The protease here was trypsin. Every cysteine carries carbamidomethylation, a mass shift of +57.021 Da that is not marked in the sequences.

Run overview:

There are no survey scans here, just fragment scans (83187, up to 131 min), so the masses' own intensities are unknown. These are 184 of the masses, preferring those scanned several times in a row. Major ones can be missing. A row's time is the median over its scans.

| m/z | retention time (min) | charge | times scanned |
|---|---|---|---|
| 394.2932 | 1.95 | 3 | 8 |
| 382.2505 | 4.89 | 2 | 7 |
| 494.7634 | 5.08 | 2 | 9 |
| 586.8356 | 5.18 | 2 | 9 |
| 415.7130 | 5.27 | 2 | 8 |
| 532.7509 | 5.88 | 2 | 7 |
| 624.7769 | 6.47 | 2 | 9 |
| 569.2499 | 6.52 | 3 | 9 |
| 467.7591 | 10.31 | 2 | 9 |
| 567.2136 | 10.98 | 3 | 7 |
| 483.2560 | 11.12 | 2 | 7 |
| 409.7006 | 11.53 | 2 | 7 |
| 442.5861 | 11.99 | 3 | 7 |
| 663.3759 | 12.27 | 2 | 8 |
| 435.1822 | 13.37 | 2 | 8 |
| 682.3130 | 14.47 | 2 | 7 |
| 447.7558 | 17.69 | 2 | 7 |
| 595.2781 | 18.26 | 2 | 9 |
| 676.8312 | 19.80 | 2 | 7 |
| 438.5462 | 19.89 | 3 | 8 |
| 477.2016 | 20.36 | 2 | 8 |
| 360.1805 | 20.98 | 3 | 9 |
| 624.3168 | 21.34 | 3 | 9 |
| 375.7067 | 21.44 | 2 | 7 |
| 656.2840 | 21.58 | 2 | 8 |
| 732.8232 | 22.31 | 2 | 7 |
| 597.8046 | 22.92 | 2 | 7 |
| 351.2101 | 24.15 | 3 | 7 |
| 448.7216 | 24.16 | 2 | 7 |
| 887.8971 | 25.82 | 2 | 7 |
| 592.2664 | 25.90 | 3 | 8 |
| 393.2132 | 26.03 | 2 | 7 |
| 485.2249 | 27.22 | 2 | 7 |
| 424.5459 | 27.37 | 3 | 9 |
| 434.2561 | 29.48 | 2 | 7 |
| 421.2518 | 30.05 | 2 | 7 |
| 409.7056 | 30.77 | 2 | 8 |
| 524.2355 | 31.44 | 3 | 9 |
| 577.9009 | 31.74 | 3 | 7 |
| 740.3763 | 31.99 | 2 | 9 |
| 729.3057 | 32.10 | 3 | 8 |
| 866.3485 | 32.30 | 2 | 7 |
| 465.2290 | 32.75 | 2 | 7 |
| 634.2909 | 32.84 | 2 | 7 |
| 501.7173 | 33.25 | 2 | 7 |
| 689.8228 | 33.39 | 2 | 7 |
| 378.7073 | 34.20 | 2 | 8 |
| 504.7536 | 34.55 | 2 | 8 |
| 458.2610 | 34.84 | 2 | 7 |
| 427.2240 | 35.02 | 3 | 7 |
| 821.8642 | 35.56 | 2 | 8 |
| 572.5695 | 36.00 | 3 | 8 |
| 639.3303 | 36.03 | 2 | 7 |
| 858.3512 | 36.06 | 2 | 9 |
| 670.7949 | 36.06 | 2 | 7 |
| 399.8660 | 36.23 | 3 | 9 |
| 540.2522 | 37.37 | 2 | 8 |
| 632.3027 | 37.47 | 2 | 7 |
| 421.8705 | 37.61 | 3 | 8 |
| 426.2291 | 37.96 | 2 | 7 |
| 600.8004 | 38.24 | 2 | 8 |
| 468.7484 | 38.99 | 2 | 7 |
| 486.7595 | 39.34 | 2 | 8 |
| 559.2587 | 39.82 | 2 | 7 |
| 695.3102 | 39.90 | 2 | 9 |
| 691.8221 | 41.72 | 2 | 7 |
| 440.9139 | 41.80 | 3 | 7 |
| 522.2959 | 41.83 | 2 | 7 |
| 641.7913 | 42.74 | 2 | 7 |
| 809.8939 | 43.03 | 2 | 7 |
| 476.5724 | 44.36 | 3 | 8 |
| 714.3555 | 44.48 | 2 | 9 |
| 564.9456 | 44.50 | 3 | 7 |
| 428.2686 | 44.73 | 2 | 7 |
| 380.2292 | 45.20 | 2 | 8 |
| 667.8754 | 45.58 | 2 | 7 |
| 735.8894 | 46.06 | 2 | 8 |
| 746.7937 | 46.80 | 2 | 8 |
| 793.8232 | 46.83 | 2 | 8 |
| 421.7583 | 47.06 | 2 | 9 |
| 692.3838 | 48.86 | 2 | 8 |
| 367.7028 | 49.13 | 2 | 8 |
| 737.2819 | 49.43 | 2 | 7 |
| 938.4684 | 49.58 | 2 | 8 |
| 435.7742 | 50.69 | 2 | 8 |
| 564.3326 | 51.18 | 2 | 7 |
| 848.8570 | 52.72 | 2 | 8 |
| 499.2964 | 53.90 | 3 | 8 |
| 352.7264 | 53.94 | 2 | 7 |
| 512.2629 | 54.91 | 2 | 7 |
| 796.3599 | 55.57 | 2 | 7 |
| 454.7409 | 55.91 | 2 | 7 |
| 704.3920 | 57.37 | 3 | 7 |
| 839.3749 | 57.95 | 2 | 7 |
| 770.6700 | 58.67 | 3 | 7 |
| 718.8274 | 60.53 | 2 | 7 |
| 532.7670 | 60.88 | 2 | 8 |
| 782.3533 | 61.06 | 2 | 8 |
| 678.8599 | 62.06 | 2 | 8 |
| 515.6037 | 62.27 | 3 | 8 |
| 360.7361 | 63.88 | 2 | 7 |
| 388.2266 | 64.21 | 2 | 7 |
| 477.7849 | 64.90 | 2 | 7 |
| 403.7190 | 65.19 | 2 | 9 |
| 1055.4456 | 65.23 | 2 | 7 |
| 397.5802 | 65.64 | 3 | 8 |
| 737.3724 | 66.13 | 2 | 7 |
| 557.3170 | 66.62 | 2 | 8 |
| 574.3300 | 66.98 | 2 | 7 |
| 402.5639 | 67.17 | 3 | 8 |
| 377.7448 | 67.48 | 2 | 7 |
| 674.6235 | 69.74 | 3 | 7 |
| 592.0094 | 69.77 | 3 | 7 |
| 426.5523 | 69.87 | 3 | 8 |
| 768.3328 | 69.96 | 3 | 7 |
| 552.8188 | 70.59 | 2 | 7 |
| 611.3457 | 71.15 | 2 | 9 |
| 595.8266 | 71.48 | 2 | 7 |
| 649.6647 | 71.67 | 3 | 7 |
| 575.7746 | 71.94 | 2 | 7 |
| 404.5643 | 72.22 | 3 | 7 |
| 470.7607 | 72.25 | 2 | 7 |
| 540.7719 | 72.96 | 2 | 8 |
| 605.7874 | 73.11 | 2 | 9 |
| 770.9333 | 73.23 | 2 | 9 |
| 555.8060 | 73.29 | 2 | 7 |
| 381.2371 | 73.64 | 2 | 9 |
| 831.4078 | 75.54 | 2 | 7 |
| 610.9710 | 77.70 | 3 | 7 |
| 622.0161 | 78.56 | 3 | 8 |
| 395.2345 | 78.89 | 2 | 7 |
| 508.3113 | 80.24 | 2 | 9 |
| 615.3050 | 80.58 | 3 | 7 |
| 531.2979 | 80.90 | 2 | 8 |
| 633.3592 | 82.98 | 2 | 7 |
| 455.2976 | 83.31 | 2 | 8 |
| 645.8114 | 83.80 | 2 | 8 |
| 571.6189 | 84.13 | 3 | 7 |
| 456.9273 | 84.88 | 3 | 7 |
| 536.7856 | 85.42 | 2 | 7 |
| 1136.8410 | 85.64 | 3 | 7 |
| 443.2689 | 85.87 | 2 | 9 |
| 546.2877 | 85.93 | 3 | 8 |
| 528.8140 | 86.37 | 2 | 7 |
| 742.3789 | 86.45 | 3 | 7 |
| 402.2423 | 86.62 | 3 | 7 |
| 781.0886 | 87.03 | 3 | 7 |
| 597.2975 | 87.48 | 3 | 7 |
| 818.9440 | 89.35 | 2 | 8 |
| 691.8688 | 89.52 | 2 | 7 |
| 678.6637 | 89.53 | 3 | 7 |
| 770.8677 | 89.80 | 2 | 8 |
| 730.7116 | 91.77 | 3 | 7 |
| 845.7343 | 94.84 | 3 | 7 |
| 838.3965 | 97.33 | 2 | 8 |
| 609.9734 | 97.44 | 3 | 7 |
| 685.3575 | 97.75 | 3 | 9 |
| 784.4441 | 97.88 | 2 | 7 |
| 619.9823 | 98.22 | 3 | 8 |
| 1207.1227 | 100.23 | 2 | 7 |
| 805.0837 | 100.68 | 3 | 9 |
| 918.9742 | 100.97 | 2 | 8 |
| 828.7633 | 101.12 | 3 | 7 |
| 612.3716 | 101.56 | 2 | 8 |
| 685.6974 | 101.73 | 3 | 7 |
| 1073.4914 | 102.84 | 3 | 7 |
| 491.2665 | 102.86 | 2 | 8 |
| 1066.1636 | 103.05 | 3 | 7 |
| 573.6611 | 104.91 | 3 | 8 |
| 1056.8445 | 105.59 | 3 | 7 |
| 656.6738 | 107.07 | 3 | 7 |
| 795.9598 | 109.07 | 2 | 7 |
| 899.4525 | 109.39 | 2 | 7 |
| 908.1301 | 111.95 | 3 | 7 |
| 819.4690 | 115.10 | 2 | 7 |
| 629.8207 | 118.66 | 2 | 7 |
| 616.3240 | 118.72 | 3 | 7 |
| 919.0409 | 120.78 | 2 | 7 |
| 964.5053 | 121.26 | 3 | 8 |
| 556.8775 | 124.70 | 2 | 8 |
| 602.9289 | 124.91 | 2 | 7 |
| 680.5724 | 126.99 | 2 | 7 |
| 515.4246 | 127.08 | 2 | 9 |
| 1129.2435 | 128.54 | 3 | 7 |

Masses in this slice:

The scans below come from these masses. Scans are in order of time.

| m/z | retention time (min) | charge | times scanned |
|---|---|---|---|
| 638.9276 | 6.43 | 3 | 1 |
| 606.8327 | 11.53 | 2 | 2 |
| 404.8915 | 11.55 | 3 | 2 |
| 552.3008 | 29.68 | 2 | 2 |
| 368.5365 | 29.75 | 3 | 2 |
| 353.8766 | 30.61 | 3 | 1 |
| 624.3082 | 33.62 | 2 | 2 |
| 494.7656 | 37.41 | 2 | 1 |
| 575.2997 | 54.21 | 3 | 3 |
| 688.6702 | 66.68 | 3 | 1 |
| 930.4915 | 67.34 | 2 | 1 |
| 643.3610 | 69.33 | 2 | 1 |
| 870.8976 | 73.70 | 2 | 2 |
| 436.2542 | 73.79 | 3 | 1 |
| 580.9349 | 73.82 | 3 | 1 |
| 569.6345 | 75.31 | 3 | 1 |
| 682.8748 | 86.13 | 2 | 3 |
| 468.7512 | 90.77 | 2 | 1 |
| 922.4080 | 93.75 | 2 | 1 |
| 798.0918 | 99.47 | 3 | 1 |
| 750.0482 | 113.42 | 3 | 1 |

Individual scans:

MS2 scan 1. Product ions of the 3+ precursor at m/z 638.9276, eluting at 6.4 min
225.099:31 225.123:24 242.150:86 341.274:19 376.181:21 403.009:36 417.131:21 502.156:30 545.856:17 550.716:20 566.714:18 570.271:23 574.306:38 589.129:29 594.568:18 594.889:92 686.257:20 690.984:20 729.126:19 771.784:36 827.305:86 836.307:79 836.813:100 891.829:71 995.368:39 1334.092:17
Peak assignments: 376.181 y(4), 995.368 y(10), 566.714 y(11)^2+ +H, 771.784 y(15)^2+, 836.307 y(16)^2+ +E, 242.150 b(2) +LQ, 827.305 y(16)-H2O^2+, 891.829 y(17)-NH3^2+, 225.123 b(2)-NH3, 836.813 y(16)^2+ 13C
Sequence: LQEGDTHHGGCGQCGGDK selected as M+2
Conf.: 90%

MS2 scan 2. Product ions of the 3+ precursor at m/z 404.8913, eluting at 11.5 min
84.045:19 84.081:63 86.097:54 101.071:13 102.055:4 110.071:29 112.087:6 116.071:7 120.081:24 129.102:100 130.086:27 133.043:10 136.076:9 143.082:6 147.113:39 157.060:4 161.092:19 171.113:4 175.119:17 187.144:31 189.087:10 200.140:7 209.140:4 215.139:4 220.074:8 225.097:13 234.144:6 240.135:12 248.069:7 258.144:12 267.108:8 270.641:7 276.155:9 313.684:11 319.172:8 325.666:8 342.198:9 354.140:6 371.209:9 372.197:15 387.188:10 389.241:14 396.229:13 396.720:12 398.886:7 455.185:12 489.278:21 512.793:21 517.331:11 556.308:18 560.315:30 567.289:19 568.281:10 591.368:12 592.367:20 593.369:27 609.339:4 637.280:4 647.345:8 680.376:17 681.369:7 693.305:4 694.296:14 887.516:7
Peak assignments: 147.113 y(1) +K, 276.155 y(2) +E, 389.241 y(3) +I, 517.331 y(4) +K, 887.516 y(7) +EIQ, 512.793 y(8)^2+ +H, 342.198 y(8)^3+, 556.308 y(9)^2+ +S, 371.209 y(9)^3+, 189.087 b(2) +TS, 455.185 b(4) +HE, 129.102 y(1)-H2O, 130.086 y(1)-NH3, 258.144 y(2)-H2O, 161.092 a(2), 398.886 precursor-H2O^3+, 354.140 internal SHE, 84.045 imm(E-H2O), 84.081 imm(K-NH3), 86.097 imm(L/I), 101.071 imm(Q), 102.055 imm(E), 110.071 imm(H)
Sequence: TSHEIQKIEK
Conf.: 99%
Probably mixed in: CSAGISGR (2+), giving 175.119 y(1), 248.069 b(2), 319.172 y(3), 489.278 y(5), 560.315 y(6), 647.345 y(7)

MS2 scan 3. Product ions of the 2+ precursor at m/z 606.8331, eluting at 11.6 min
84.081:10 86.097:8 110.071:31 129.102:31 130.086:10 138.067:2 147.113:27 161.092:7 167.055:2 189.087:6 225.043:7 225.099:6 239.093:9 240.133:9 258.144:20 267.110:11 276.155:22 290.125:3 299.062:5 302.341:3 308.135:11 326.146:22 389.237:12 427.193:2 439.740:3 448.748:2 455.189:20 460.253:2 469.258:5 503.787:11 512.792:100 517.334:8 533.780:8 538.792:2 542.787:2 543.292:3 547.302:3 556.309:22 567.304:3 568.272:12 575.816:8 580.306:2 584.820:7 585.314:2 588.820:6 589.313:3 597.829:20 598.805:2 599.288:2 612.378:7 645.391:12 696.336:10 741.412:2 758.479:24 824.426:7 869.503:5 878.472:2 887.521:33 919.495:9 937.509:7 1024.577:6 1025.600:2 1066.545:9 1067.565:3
Same neutral mass as scan 2, at another charge and at about the same time. The peaks in common include that scan's b(4), y(1), y(2), y(3), y(4), y(7), y(8)^2+ and y(9)^2+.
Peak assignments: 147.113 y(1) +K, 276.155 y(2) +E, 389.237 y(3) +I, 517.334 y(4) +K, 645.391 y(5) +Q, 758.479 y(6) +I, 887.521 y(7) +E, 1024.577 y(8) +H, 512.792 y(8)^2+, 556.309 y(9)^2+ +S, 189.087 b(2) +TS, 326.146 b(3) +H, 455.189 b(4) +E, 568.272 b(5) +I, 696.336 b(6) +Q, 824.426 b(7) +K, 937.509 b(8) +I, 469.258 b(8)^2+, 1066.545 b(9) +E, 533.780 b(9)^2+, 129.102 y(1)-H2O, 130.086 y(1)-NH3, 258.144 y(2)-H2O, 869.503 y(7)-H2O, 503.787 y(8)-H2O^2+, 547.302 y(9)-H2O^2+, 308.135 b(3)-H2O, 919.495 b(8)-H2O, 460.253 b(8)-H2O^2+, 161.092 a(2), 427.193 a(4), 597.829 precursor-H2O^2+, 225.099 internal SH, 267.110 internal HE, 84.081 imm(K-NH3), 86.097 imm(L/I), 110.071 imm(H)
Sequence: TSHEIQKIEK
Conf.: 99%

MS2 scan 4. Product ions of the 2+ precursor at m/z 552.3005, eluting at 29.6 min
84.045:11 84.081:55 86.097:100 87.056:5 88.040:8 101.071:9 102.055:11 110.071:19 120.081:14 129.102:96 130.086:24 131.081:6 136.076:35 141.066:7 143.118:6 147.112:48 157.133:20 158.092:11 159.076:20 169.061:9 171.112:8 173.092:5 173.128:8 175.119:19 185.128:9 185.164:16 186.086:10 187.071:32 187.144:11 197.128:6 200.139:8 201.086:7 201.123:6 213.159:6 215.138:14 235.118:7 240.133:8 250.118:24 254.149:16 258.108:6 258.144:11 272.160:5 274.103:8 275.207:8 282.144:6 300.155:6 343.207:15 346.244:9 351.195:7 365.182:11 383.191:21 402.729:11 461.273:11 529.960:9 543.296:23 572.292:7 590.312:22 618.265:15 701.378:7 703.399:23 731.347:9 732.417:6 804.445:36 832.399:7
Peak assignments: 147.112 y(1) +K, 275.207 y(2) +K, 346.244 y(3) +A, 461.273 y(4) +D, 590.312 y(5) +E, 703.399 y(6) +L, 804.445 y(7) +T, 402.729 y(7)^2+, 187.071 b(2) +EG, 300.155 b(3) +I, 129.102 y(1)-H2O, 130.086 y(1)-NH3, 169.061 b(2)-H2O, 282.144 b(3)-H2O, 383.191 b(4)-H2O, 102.055 a(1), 159.076 a(2), 272.160 a(3), 543.296 precursor-H2O^2+, 143.118 internal GI-CO, 171.112 internal GI, 187.144 internal IT-CO, 197.128 internal IT-H2O, 200.139 internal AK, 215.138 internal IT, 84.045 imm(E-H2O), 84.081 imm(K-NH3), 86.097 imm(L/I), 88.040 imm(D)
Sequence: EGITLEDAKK
Conf.: 99%

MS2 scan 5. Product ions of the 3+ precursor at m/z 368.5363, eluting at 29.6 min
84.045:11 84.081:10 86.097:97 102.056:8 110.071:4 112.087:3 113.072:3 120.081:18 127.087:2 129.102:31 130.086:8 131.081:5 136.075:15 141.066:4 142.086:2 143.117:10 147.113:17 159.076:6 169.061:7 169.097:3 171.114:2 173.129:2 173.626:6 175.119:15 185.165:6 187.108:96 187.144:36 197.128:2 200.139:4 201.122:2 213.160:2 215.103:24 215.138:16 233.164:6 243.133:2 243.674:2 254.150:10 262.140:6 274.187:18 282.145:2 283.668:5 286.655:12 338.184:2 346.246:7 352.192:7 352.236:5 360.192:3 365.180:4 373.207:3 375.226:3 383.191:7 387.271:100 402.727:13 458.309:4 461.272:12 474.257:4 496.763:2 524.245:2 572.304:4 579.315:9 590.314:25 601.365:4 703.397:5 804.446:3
Same neutral mass as scan 4, at another charge and at about the same time. Recurring here: that scan's y(1), y(3), y(4), y(5), y(6), y(7) and y(7)^2+.
Peak assignments: 147.113 y(1) +K, 346.246 y(3) +AK, 173.626 y(3)^2+, 461.272 y(4) +D, 590.314 y(5) +E, 703.397 y(6) +L, 804.446 y(7) +T, 402.727 y(7)^2+, 129.102 y(1)-H2O, 130.086 y(1)-NH3, 572.304 y(5)-H2O, 286.655 y(5)-H2O^2+, 169.061 b(2)-H2O, 282.145 b(3)-H2O, 383.191 b(4)-H2O, 102.056 a(1), 159.076 a(2), 84.045 imm(E-H2O), 84.081 imm(K-NH3), 86.097 imm(L/I)
Sequence: EGITLEDAKK
Conf.: 99%

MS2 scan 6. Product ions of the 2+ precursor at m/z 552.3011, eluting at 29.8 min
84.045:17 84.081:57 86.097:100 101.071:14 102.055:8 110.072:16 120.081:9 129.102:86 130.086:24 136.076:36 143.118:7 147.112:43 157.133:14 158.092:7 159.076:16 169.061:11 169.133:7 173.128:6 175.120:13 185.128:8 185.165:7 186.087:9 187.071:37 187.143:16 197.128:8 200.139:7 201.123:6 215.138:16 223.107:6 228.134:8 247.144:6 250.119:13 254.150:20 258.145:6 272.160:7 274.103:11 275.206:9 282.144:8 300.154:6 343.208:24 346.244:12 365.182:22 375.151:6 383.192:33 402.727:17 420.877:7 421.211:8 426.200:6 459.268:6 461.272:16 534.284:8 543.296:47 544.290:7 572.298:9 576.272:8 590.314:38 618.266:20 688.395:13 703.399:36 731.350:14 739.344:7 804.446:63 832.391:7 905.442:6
The same neutral mass as scan 5, in a different charge state and at about the same time. Shared peaks include scan 5's y(1), y(3), y(4), y(5), y(6), y(7) and y(7)^2+.
Peak assignments: 147.112 y(1) +K, 275.206 y(2) +K, 346.244 y(3) +A, 461.272 y(4) +D, 590.314 y(5) +E, 703.399 y(6) +L, 804.446 y(7) +T, 402.727 y(7)^2+, 459.268 y(8)^2+ +I, 187.071 b(2) +EG, 300.154 b(3) +I, 129.102 y(1)-H2O, 130.086 y(1)-NH3, 572.298 y(5)-H2O, 169.061 b(2)-H2O, 282.144 b(3)-H2O, 383.192 b(4)-H2O, 102.055 a(1), 159.076 a(2), 272.160 a(3), 543.296 precursor-H2O^2+, 187.143 internal IT-CO, 197.128 internal IT-H2O, 200.139 internal AK, 215.138 internal IT, 84.045 imm(E-H2O), 84.081 imm(K-NH3), 86.097 imm(L/I)
Sequence: EGITLEDAKK
Conf.: 99%

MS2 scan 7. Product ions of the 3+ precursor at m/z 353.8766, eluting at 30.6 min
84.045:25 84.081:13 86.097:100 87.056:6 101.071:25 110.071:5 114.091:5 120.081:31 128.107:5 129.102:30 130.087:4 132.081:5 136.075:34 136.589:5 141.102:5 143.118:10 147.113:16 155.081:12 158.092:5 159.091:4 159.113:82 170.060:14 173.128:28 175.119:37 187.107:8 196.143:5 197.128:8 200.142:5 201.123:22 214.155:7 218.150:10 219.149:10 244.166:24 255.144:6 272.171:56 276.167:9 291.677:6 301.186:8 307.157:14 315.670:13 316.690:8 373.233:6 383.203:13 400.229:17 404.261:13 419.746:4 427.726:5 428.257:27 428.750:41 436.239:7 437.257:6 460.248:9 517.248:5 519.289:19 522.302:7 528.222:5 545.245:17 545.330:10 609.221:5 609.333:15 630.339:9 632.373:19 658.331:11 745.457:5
Peak assignments: 175.119 y(1) +R, 276.167 y(2) +T, 404.261 y(3) +K, 519.289 y(4) +D, 632.373 y(5) +L, 316.690 y(5)^2+, 745.457 y(6) +L, 373.233 y(6)^2+, 437.257 y(7)^2+ +Q, 187.107 b(2) +SV, 158.092 y(1)-NH3, 428.750 y(7)-NH3^2+, 159.113 a(2), 84.045 imm(Q-NH3), 84.081 imm(K-NH3), 86.097 imm(L/I), 101.071 imm(Q)
Sequence: SVQLLDKTR
Conf.: 99%

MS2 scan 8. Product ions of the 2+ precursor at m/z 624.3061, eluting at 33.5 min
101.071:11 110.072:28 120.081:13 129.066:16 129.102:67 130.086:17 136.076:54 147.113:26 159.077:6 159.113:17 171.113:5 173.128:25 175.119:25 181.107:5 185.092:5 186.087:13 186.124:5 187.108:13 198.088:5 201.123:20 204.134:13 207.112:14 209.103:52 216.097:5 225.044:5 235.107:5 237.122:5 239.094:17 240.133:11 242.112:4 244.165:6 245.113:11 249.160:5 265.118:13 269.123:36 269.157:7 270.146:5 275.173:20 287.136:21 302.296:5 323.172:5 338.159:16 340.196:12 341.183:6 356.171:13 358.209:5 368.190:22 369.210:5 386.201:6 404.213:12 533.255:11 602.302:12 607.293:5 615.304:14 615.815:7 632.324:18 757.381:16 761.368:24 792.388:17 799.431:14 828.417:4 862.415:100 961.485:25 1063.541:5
Peak assignments: 147.113 y(1) +K, 204.134 y(2) +G, 275.173 y(3) +A, 404.213 y(4) +E, 533.255 y(5) +E, 632.324 y(6) +V, 761.368 y(7) +E, 862.415 y(8) +T, 961.485 y(9) +V, 129.066 b(2) +AG, 186.087 b(3) +G, 287.136 b(4) +T, 386.201 b(5) +V, 129.102 y(1)-H2O, 130.086 y(1)-NH3, 186.124 y(2)-H2O, 187.108 y(2)-NH3, 269.123 b(4)-H2O, 368.190 b(5)-H2O, 101.071 a(2), 358.209 a(5), 615.304 precursor-H2O^2+, 159.077 internal GT, 173.128 internal TV-CO, 198.088 internal GGT-H2O, 201.123 internal TV, 216.097 internal GGT
Sequence: AGGTVTEVEEAGK
Conf.: 90%

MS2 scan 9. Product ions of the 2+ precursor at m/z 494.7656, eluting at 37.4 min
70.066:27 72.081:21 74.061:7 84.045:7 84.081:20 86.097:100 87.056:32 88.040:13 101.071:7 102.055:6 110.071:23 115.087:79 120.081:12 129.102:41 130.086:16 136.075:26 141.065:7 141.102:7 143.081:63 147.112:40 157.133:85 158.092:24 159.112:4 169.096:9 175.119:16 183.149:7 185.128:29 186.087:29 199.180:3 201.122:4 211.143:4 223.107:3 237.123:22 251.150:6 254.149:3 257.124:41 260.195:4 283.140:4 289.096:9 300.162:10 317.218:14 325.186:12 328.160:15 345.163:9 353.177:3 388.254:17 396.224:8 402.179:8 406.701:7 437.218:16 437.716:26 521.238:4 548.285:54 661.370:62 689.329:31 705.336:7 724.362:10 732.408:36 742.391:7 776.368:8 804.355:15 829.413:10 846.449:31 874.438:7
Peak assignments: 147.112 y(1) +K, 260.195 y(2) +I, 317.218 y(3) +G, 388.254 y(4) +A, 548.285 y(5) +C, 661.370 y(6) +L, 732.408 y(7) +A, 846.449 y(8) +N, 143.081 b(2) +AA, 257.124 b(3) +N, 328.160 b(4) +A, 129.102 y(1)-H2O, 130.086 y(1)-NH3, 115.087 a(2), 157.133 internal AL-CO, 158.092 internal AN-CO, 185.128 internal AL, 186.087 internal AN, 289.096 internal CAG, 402.179 internal LCAG, 84.081 imm(K-NH3), 86.097 imm(L/I), 87.056 imm(N)
Sequence: AANALCAGIK
Conf.: 99%

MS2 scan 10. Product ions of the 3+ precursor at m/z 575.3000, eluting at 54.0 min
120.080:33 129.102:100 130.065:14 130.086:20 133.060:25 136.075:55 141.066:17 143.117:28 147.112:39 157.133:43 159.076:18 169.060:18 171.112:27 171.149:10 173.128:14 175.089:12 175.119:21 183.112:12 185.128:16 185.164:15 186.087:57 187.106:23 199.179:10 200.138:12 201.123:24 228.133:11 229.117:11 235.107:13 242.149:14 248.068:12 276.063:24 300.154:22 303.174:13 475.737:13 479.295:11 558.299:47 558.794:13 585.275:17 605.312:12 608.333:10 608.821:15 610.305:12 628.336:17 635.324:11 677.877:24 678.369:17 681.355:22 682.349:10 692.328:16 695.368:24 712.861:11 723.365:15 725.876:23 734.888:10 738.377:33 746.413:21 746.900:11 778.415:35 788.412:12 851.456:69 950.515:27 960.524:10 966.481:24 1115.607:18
Peak assignments: 147.112 y(1) +K, 479.295 y(4) +GFK, 608.333 y(5) +E, 695.368 y(6) +S, 851.456 y(8) +GV, 712.861 y(13)^2+, 186.087 b(2) +AN, 129.102 y(1)-H2O, 130.086 y(1)-NH3, 169.060 b(2)-NH3, 120.080 imm(F)
Sequence: ANLNNM[+15.9949]VVGVSEGFKK selected as M+1
Conf.: 99%

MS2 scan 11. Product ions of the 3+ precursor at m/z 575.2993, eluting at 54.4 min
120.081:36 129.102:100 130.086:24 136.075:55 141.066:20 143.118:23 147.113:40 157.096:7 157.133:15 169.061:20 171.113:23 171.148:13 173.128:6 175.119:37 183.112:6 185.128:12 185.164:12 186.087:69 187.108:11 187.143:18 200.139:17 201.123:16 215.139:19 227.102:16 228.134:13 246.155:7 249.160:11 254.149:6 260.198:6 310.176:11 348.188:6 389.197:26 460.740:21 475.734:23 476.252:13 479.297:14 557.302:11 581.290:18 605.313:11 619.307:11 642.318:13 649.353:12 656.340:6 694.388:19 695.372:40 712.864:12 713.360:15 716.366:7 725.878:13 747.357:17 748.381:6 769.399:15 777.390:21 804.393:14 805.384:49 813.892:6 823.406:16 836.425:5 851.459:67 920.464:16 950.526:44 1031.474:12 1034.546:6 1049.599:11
Peak assignments: 147.113 y(1) +K, 479.297 y(4) +GFK, 695.372 y(6) +SE, 348.188 y(6)^2+, 851.459 y(8) +GV, 950.526 y(9) +V, 1049.599 y(10) +V, 712.864 y(13)^2+ +NNM[+15.9949], 769.399 y(14)^2+ +L, 186.087 b(2) +AN, 129.102 y(1)-H2O, 130.086 y(1)-NH3, 169.061 b(2)-NH3, 120.081 imm(F), 713.360 y(13)^2+ 13C
Sequence: ANLNNM[+15.9949]VVGVSEGFKK selected as M+1
Conf.: 98%

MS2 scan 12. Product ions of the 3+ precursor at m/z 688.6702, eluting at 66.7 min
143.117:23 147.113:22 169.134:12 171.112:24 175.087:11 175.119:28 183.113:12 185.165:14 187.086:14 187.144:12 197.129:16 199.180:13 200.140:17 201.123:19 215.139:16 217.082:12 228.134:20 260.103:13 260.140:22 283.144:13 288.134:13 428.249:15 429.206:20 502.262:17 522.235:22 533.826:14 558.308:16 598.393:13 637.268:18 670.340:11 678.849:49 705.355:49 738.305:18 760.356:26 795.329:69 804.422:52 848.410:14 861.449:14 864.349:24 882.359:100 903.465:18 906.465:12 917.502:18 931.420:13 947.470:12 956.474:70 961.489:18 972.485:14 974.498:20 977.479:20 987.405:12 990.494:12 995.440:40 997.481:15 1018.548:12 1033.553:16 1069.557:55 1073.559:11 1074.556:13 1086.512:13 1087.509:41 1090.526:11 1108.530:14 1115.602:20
Peak assignments: 147.113 y(1) +K, 522.235 y(5), 637.268 y(6) +D, 738.305 y(7) +T, 795.329 y(8) +G, 882.359 y(9) +S, 995.440 y(10) +L, 1108.530 y(11) +L, 502.262 b(4), 760.356 b(6) +EE, 429.206 b(7)^2+ +P, 956.474 b(8) +V, 1069.557 b(9) +L, 864.349 y(9)-H2O, 1090.526 y(11)-H2O
Sequence: IKEMEEPVLLSGTDGCGTK
Conf.: 99%

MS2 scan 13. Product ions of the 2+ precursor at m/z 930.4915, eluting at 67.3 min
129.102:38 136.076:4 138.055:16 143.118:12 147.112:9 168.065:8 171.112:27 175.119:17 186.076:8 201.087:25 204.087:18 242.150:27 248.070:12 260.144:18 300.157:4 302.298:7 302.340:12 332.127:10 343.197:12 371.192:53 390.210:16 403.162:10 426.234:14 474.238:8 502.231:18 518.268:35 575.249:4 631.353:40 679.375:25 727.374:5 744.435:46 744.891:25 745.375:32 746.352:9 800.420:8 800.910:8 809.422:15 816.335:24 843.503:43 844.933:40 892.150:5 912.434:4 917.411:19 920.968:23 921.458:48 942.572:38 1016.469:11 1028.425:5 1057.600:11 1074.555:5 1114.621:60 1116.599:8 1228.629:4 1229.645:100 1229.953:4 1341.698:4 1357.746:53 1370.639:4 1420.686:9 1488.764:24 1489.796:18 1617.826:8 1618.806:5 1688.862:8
Peak assignments: 175.119 y(1) +R, 390.210 y(3) +NT, 1618.806 y(14), 171.112 b(2) +AV, 242.150 b(3) +A, 371.192 b(4) +E, 502.231 b(5) +M, 917.411 b(9), 1016.469 b(10) +V, 1228.629 b(12) +VL, 1341.698 b(13) +L, 800.910 y(14)-H2O^2+, 143.118 a(2), 343.197 a(4), 474.238 a(5), 300.157 internal VAE, 332.127 internal AEM
Sequence: AVAEMKDGDVVLLENTR
Conf.: 90%

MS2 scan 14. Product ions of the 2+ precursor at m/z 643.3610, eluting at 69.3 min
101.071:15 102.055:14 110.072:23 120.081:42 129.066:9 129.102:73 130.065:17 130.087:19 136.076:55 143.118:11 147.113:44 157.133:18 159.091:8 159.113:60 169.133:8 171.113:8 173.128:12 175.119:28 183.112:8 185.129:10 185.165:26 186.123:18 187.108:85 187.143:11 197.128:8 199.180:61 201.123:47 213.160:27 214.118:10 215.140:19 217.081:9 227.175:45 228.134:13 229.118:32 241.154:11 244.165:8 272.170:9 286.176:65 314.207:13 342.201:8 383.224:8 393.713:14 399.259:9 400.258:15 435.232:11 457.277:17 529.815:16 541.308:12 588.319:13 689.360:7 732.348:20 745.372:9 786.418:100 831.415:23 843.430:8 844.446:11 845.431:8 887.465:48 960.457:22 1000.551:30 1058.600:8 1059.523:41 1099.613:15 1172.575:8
Peak assignments: 147.113 y(1) +K, 400.258 y(4) +PGV, 457.277 y(5) +G, 588.319 y(6) +M, 689.360 y(7) +T, 786.418 y(8) +P, 393.713 y(8)^2+, 887.465 y(9) +T, 1000.551 y(10) +L, 1099.613 y(11) +V, 187.108 b(2) +SV, 286.176 b(3) +V, 399.259 b(4) +L, 129.102 y(1)-H2O, 130.087 y(1)-NH3, 383.224 y(4)-NH3, 435.232 y(9)-H2O^2+, 541.308 y(11)-H2O^2+, 159.113 a(2), 314.207 internal VLT
Sequence: SVVLTPTMGPGVK
Conf.: 99%

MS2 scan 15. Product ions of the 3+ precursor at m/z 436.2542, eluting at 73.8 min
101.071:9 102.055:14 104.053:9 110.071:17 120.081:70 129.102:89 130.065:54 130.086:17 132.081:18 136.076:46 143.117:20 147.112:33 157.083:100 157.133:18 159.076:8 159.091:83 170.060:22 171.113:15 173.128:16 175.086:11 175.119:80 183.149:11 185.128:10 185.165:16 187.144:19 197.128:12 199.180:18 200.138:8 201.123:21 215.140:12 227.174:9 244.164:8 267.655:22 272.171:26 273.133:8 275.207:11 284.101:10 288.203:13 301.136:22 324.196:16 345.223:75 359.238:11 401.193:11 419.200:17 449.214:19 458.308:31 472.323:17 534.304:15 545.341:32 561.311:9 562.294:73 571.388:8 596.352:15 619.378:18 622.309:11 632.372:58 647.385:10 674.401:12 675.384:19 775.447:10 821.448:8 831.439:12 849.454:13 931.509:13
Peak assignments: 175.119 y(1) +R, 288.203 y(2) +L, 345.223 y(3) +G, 458.308 y(4) +L, 545.341 y(5) +S, 632.372 y(6) +S, 449.214 b(3) +YRE, 562.294 b(4) +L, 675.384 b(5) +I, 849.454 b(7) +SS, 831.439 b(7)-H2O, 534.304 a(4), 647.385 a(5), 821.448 a(7), 102.055 imm(E), 136.076 imm(Y)
Sequence: YRELISSLGLR
Conf.: 99%

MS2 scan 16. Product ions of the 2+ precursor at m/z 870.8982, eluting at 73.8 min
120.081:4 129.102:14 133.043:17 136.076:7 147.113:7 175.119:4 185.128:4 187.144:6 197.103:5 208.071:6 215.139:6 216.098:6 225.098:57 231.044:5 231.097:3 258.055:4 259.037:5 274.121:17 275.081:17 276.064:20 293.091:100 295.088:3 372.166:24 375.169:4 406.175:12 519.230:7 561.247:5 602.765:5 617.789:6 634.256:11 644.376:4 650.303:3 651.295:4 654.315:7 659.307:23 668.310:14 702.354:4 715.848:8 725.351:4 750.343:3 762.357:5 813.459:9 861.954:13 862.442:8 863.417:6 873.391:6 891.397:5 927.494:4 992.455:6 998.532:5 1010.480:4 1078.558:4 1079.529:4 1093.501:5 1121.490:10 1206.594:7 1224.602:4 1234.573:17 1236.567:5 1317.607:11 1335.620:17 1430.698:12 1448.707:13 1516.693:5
Peak assignments: 293.091 y(2) +CN, 406.175 y(3) +I, 1516.693 y(12), 225.098 b(2) +SH, 372.166 b(3) +F, 519.230 b(4) +F, 634.256 b(5) +D, 762.357 b(6) +K, 891.397 b(7) +E, 1121.490 b(9) +TE, 561.247 b(9)^2+, 1234.573 b(10) +L, 617.789 b(10)^2+, 1335.620 b(11) +T, 668.310 b(11)^2+, 1448.707 b(12) +I, 275.081 y(2)-H2O, 276.064 y(2)-NH3, 750.343 y(12)-NH3^2+, 873.391 b(7)-H2O, 1317.607 b(11)-H2O, 659.307 b(11)-H2O^2+, 1430.698 b(12)-H2O, 715.848 b(12)-H2O^2+, 197.103 a(2), 187.144 internal LT-CO, 215.139 internal LT, 231.097 internal ET, 274.121 internal IC, 375.169 internal TIC, 120.081 imm(F), 133.043 imm(C(cam))
Sequence: SHFFDKETELTICN
Conf.: 99%

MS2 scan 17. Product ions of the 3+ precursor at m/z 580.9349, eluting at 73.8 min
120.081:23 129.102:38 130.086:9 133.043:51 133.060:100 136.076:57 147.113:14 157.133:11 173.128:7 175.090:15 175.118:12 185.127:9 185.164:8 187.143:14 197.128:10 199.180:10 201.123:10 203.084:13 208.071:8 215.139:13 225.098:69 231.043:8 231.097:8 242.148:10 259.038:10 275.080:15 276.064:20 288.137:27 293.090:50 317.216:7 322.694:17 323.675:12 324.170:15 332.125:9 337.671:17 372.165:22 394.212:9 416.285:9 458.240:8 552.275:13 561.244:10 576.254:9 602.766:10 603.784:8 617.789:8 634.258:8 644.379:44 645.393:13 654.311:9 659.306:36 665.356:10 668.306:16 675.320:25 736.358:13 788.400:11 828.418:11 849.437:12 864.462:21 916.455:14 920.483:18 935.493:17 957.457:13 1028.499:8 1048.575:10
Same neutral mass as scan 16, in a different charge state and at about the same time. The peaks in common include scan 16's b(2), b(3), b(5), b(9)^2+, b(10)^2+, b(11)^2+ and y(2).
Peak assignments: 133.060 y(1) +N, 293.090 y(2) +C, 225.098 b(2) +SH, 372.165 b(3) +F, 634.258 b(5) +FD, 561.244 b(9)^2+, 617.789 b(10)^2+ +L, 668.306 b(11)^2+ +T, 275.080 y(2)-H2O, 276.064 y(2)-NH3, 659.306 b(11)-H2O^2+, 120.081 imm(F), 133.043 imm(C(cam))
Sequence: SHFFDKETELTICN
Conf.: 99%

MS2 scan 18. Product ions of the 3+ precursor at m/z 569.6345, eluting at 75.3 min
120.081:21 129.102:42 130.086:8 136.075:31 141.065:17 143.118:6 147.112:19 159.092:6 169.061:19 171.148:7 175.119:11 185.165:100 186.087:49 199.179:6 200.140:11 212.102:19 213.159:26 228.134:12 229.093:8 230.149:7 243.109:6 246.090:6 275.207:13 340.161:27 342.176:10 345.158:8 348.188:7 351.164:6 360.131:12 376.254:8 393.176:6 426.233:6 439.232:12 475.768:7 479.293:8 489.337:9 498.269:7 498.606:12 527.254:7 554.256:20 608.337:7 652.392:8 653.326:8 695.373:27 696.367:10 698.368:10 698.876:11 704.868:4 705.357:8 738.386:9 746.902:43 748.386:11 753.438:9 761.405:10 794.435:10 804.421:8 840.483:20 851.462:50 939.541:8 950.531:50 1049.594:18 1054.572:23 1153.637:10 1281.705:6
Peak assignments: 147.112 y(1) +K, 275.207 y(2) +K, 479.293 y(4) +GF, 608.337 y(5) +E, 695.373 y(6) +S, 348.188 y(6)^2+, 794.435 y(7) +V, 851.462 y(8) +G, 426.233 y(8)^2+, 950.531 y(9) +V, 475.768 y(9)^2+, 1049.594 y(10) +V, 704.868 y(13)^2+ +NNM, 761.405 y(14)^2+ +L, 186.087 b(2) +AN, 527.254 b(5) +LNN, 129.102 y(1)-H2O, 130.086 y(1)-NH3, 169.061 b(2)-NH3, 342.176 internal NLN, 345.158 internal NMV, 360.131 internal NNM, 120.081 imm(F)
Sequence: ANLNNMVVGVSEGFKK
Conf.: 99%
Probably mixed in: VIPNQVDVSTYLTKK (3+), giving 213.159 b(2), 376.254 y(3), 489.337 y(4), 840.483 y(7), 939.541 y(8), 1054.572 y(9), 1153.637 y(10), 1281.705 y(11)

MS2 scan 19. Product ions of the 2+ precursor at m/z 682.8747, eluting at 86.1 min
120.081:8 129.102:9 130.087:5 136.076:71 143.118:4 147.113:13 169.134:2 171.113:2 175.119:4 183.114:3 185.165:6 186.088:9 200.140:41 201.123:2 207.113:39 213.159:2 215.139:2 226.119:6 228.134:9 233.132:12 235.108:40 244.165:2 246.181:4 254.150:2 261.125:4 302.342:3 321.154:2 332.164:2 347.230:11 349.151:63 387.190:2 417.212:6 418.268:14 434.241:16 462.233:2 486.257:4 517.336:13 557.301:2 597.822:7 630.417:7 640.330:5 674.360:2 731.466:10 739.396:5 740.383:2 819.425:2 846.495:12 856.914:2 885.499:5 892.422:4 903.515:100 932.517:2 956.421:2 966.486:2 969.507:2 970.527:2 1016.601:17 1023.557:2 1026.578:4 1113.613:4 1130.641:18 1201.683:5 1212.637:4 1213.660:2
Peak assignments: 147.113 y(1) +K, 246.181 y(2) +V, 347.230 y(3) +T, 418.268 y(4) +A, 517.336 y(5) +V, 630.417 y(6) +I, 731.466 y(7) +T, 846.495 y(8) +D, 903.515 y(9) +G, 1016.601 y(10) +I, 1130.641 y(11) +N, 1201.683 y(12) +A, 235.108 b(2) +YA, 349.151 b(3) +N, 462.233 b(4) +I, 129.102 y(1)-H2O, 130.087 y(1)-NH3, 885.499 y(9)-H2O, 1113.613 y(11)-NH3, 207.113 a(2), 321.154 a(3), 434.241 a(4), 674.360 precursor-NH3^2+, 143.118 internal IG-CO, 171.113 internal IG, 183.114 internal TV-H2O, 185.165 internal IV-CO, 186.088 internal AN, 200.140 internal NI-CO, 201.123 internal TV, 213.159 internal IV, 215.139 internal TI, 228.134 internal NI, 387.190 internal IGDT, 136.076 imm(Y)
Sequence: YANIGDTIVATVK
Conf.: 99%

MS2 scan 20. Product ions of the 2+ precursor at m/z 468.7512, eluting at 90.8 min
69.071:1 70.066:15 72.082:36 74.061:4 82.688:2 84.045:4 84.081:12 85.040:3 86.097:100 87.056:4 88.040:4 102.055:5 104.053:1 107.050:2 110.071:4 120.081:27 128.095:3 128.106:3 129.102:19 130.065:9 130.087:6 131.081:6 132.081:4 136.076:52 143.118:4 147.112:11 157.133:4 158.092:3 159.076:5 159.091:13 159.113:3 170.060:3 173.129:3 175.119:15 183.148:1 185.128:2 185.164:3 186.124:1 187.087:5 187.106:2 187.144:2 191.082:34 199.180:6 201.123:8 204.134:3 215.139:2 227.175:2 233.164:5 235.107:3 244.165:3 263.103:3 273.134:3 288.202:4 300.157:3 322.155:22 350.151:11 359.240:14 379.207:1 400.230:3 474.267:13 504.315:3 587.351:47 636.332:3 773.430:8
Peak assignments: 175.119 y(1) +R, 288.202 y(2) +I, 359.240 y(3) +A, 474.267 y(4) +D, 587.351 y(5) +L, 773.430 y(6) +W, 350.151 b(2) +YW, 158.092 y(1)-NH3, 322.155 a(2), 157.133 internal AI-CO, 185.128 internal AI, 300.157 internal LDA, 86.097 imm(L/I), 88.040 imm(D), 136.076 imm(Y), 159.091 imm(W)
Sequence: YWLDAIR
Conf.: 95%

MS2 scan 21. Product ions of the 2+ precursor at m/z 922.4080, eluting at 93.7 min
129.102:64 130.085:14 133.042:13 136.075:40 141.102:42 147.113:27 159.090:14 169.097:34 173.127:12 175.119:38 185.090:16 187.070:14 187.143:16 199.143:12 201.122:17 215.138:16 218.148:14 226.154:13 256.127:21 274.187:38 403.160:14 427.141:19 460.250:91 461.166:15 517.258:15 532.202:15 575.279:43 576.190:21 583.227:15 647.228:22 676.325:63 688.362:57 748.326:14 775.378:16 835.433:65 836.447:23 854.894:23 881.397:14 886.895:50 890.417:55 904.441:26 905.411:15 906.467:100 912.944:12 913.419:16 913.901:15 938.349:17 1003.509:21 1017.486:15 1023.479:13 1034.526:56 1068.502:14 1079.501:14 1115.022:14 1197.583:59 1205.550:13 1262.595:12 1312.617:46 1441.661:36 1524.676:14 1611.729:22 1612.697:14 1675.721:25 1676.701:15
Peak assignments: 175.119 y(1) +R, 274.187 y(2) +V, 460.250 y(4) +GE, 575.279 y(5) +D, 688.362 y(6) +L, 835.433 y(7) +F, 906.467 y(8) +A, 1034.526 y(9) +Q, 1197.583 y(10) +Y, 1312.617 y(11) +D, 1441.661 y(12) +E, 1675.721 y(14) +SM[+15.9949], 886.895 y(15)^2+ +P, 169.097 b(2) +AP, 256.127 b(3) +S, 403.160 b(4) +M[+15.9949], 532.202 b(5) +E, 647.228 b(6) +D, 938.349 b(8) +YQ, 1017.486 y(9)-NH3, 1611.729 y(14)-CH4SO, 854.894 y(15)-CH4SO^2+, 1205.550 b(11)-CH4SO, 141.102 a(2), 890.417 precursor-CH4SO^2+, 913.419 precursor-H2O^2+, 913.901 precursor-NH3^2+, 185.090 internal PS, 187.070 internal GE, 136.075 imm(Y)
Sequence: APSM[+15.9949]EDYQAFLDGEVR
Conf.: 99%

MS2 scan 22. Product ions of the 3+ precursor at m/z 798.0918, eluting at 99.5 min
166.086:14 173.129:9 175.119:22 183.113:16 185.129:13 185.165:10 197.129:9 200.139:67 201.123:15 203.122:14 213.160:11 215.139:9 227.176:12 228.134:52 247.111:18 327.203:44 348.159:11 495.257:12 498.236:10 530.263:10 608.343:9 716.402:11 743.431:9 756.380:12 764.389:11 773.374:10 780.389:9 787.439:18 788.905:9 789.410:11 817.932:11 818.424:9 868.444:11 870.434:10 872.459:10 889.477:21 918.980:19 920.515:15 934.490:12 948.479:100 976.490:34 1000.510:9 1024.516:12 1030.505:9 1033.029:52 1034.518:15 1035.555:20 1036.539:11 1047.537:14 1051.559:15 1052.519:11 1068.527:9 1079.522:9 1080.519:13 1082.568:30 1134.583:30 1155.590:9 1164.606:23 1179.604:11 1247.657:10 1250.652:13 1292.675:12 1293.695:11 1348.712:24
Peak assignments: 175.119 y(1) +R, 716.402 y(6), 787.439 y(7) +A, 1035.555 y(9) +TF, 1164.606 y(10) +E, 1292.675 y(11) +K, 789.410 y(14)^2+ +ADV, 817.932 y(15)^2+ +G, 868.444 y(16)^2+ +T, 918.980 y(17)^2+ +T, 976.490 y(18)^2+ +D, 1033.029 y(19)^2+ +L, 1082.568 y(20)^2+ +V, 228.134 b(2) +NL, 327.203 b(3) +V, 1000.510 b(10), 1024.516 y(19)-NH3^2+, 200.139 a(2), 173.129 internal TV-CO, 183.113 internal TV-H2O, 185.165 internal LV-CO, 201.123 internal TV, 213.160 internal LV
Sequence: NLVLDTTGADVKETFANTVQVR selected as M+1
Conf.: 99%

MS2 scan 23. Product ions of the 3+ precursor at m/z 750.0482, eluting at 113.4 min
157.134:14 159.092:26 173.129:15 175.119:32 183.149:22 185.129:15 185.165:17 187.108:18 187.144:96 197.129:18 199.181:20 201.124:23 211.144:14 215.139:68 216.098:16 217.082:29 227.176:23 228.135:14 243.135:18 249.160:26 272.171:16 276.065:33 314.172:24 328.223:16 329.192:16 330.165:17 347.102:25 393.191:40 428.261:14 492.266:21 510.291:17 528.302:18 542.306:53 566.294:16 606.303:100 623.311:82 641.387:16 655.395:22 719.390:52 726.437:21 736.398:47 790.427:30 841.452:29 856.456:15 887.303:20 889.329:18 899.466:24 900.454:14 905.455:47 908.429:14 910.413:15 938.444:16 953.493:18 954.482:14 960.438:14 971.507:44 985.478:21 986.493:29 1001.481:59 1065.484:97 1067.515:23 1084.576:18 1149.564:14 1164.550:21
Peak assignments: 492.266 y(4), 606.303 y(5) +N, 719.390 y(6) +I, 790.427 y(7) +A, 905.455 y(8) +D, 1065.484 y(9) +C, 1164.550 y(10) +V, 215.139 b(2) +TI, 328.223 b(3) +L, 528.302 b(5) +EA, 641.387 b(6) +L, 971.507 b(9) +NTD, 1084.576 b(10) +L, 197.129 b(2)-H2O, 510.291 b(5)-H2O, 953.493 b(9)-H2O, 954.482 b(9)-NH3, 187.144 a(2), 314.172 internal LEA, 330.165 internal TDL, 347.102 internal CDA
Sequence: TILEALNTDLVCDAINTAMR[+14.0157]
Conf.: 40%

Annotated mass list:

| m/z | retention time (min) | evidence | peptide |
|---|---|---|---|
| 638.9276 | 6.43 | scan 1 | LQEGDTHHGGCGQCGGDK selected as M+2 |
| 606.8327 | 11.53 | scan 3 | TSHEIQKIEK |
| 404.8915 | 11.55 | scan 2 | TSHEIQKIEK |
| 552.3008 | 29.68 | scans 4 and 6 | EGITLEDAKK |
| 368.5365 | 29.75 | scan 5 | EGITLEDAKK |
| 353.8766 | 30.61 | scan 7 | SVQLLDKTR |
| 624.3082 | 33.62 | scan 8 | AGGTVTEVEEAGK |
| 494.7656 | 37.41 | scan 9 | AANALCAGIK |
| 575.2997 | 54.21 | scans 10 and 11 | ANLNNM[+15.9949]VVGVSEGFKK selected as M+1 |
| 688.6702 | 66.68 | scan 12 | IKEMEEPVLLSGTDGCGTK |
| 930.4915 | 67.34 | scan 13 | AVAEMKDGDVVLLENTR |
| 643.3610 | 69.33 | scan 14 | SVVLTPTMGPGVK |
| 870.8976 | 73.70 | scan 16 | SHFFDKETELTICN |
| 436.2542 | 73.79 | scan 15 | YRELISSLGLR |
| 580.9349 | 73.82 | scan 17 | SHFFDKETELTICN |
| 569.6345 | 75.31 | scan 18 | ANLNNMVVGVSEGFKK |
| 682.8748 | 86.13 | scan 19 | YANIGDTIVATVK |
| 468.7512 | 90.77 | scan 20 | YWLDAIR |
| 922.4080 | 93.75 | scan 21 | APSM[+15.9949]EDYQAFLDGEVR |
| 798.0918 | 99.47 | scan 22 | NLVLDTTGADVKETFANTVQVR selected as M+1 |
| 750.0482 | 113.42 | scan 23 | TILEALNTDLVCDAINTAMR[+14.0157] (only a guess) |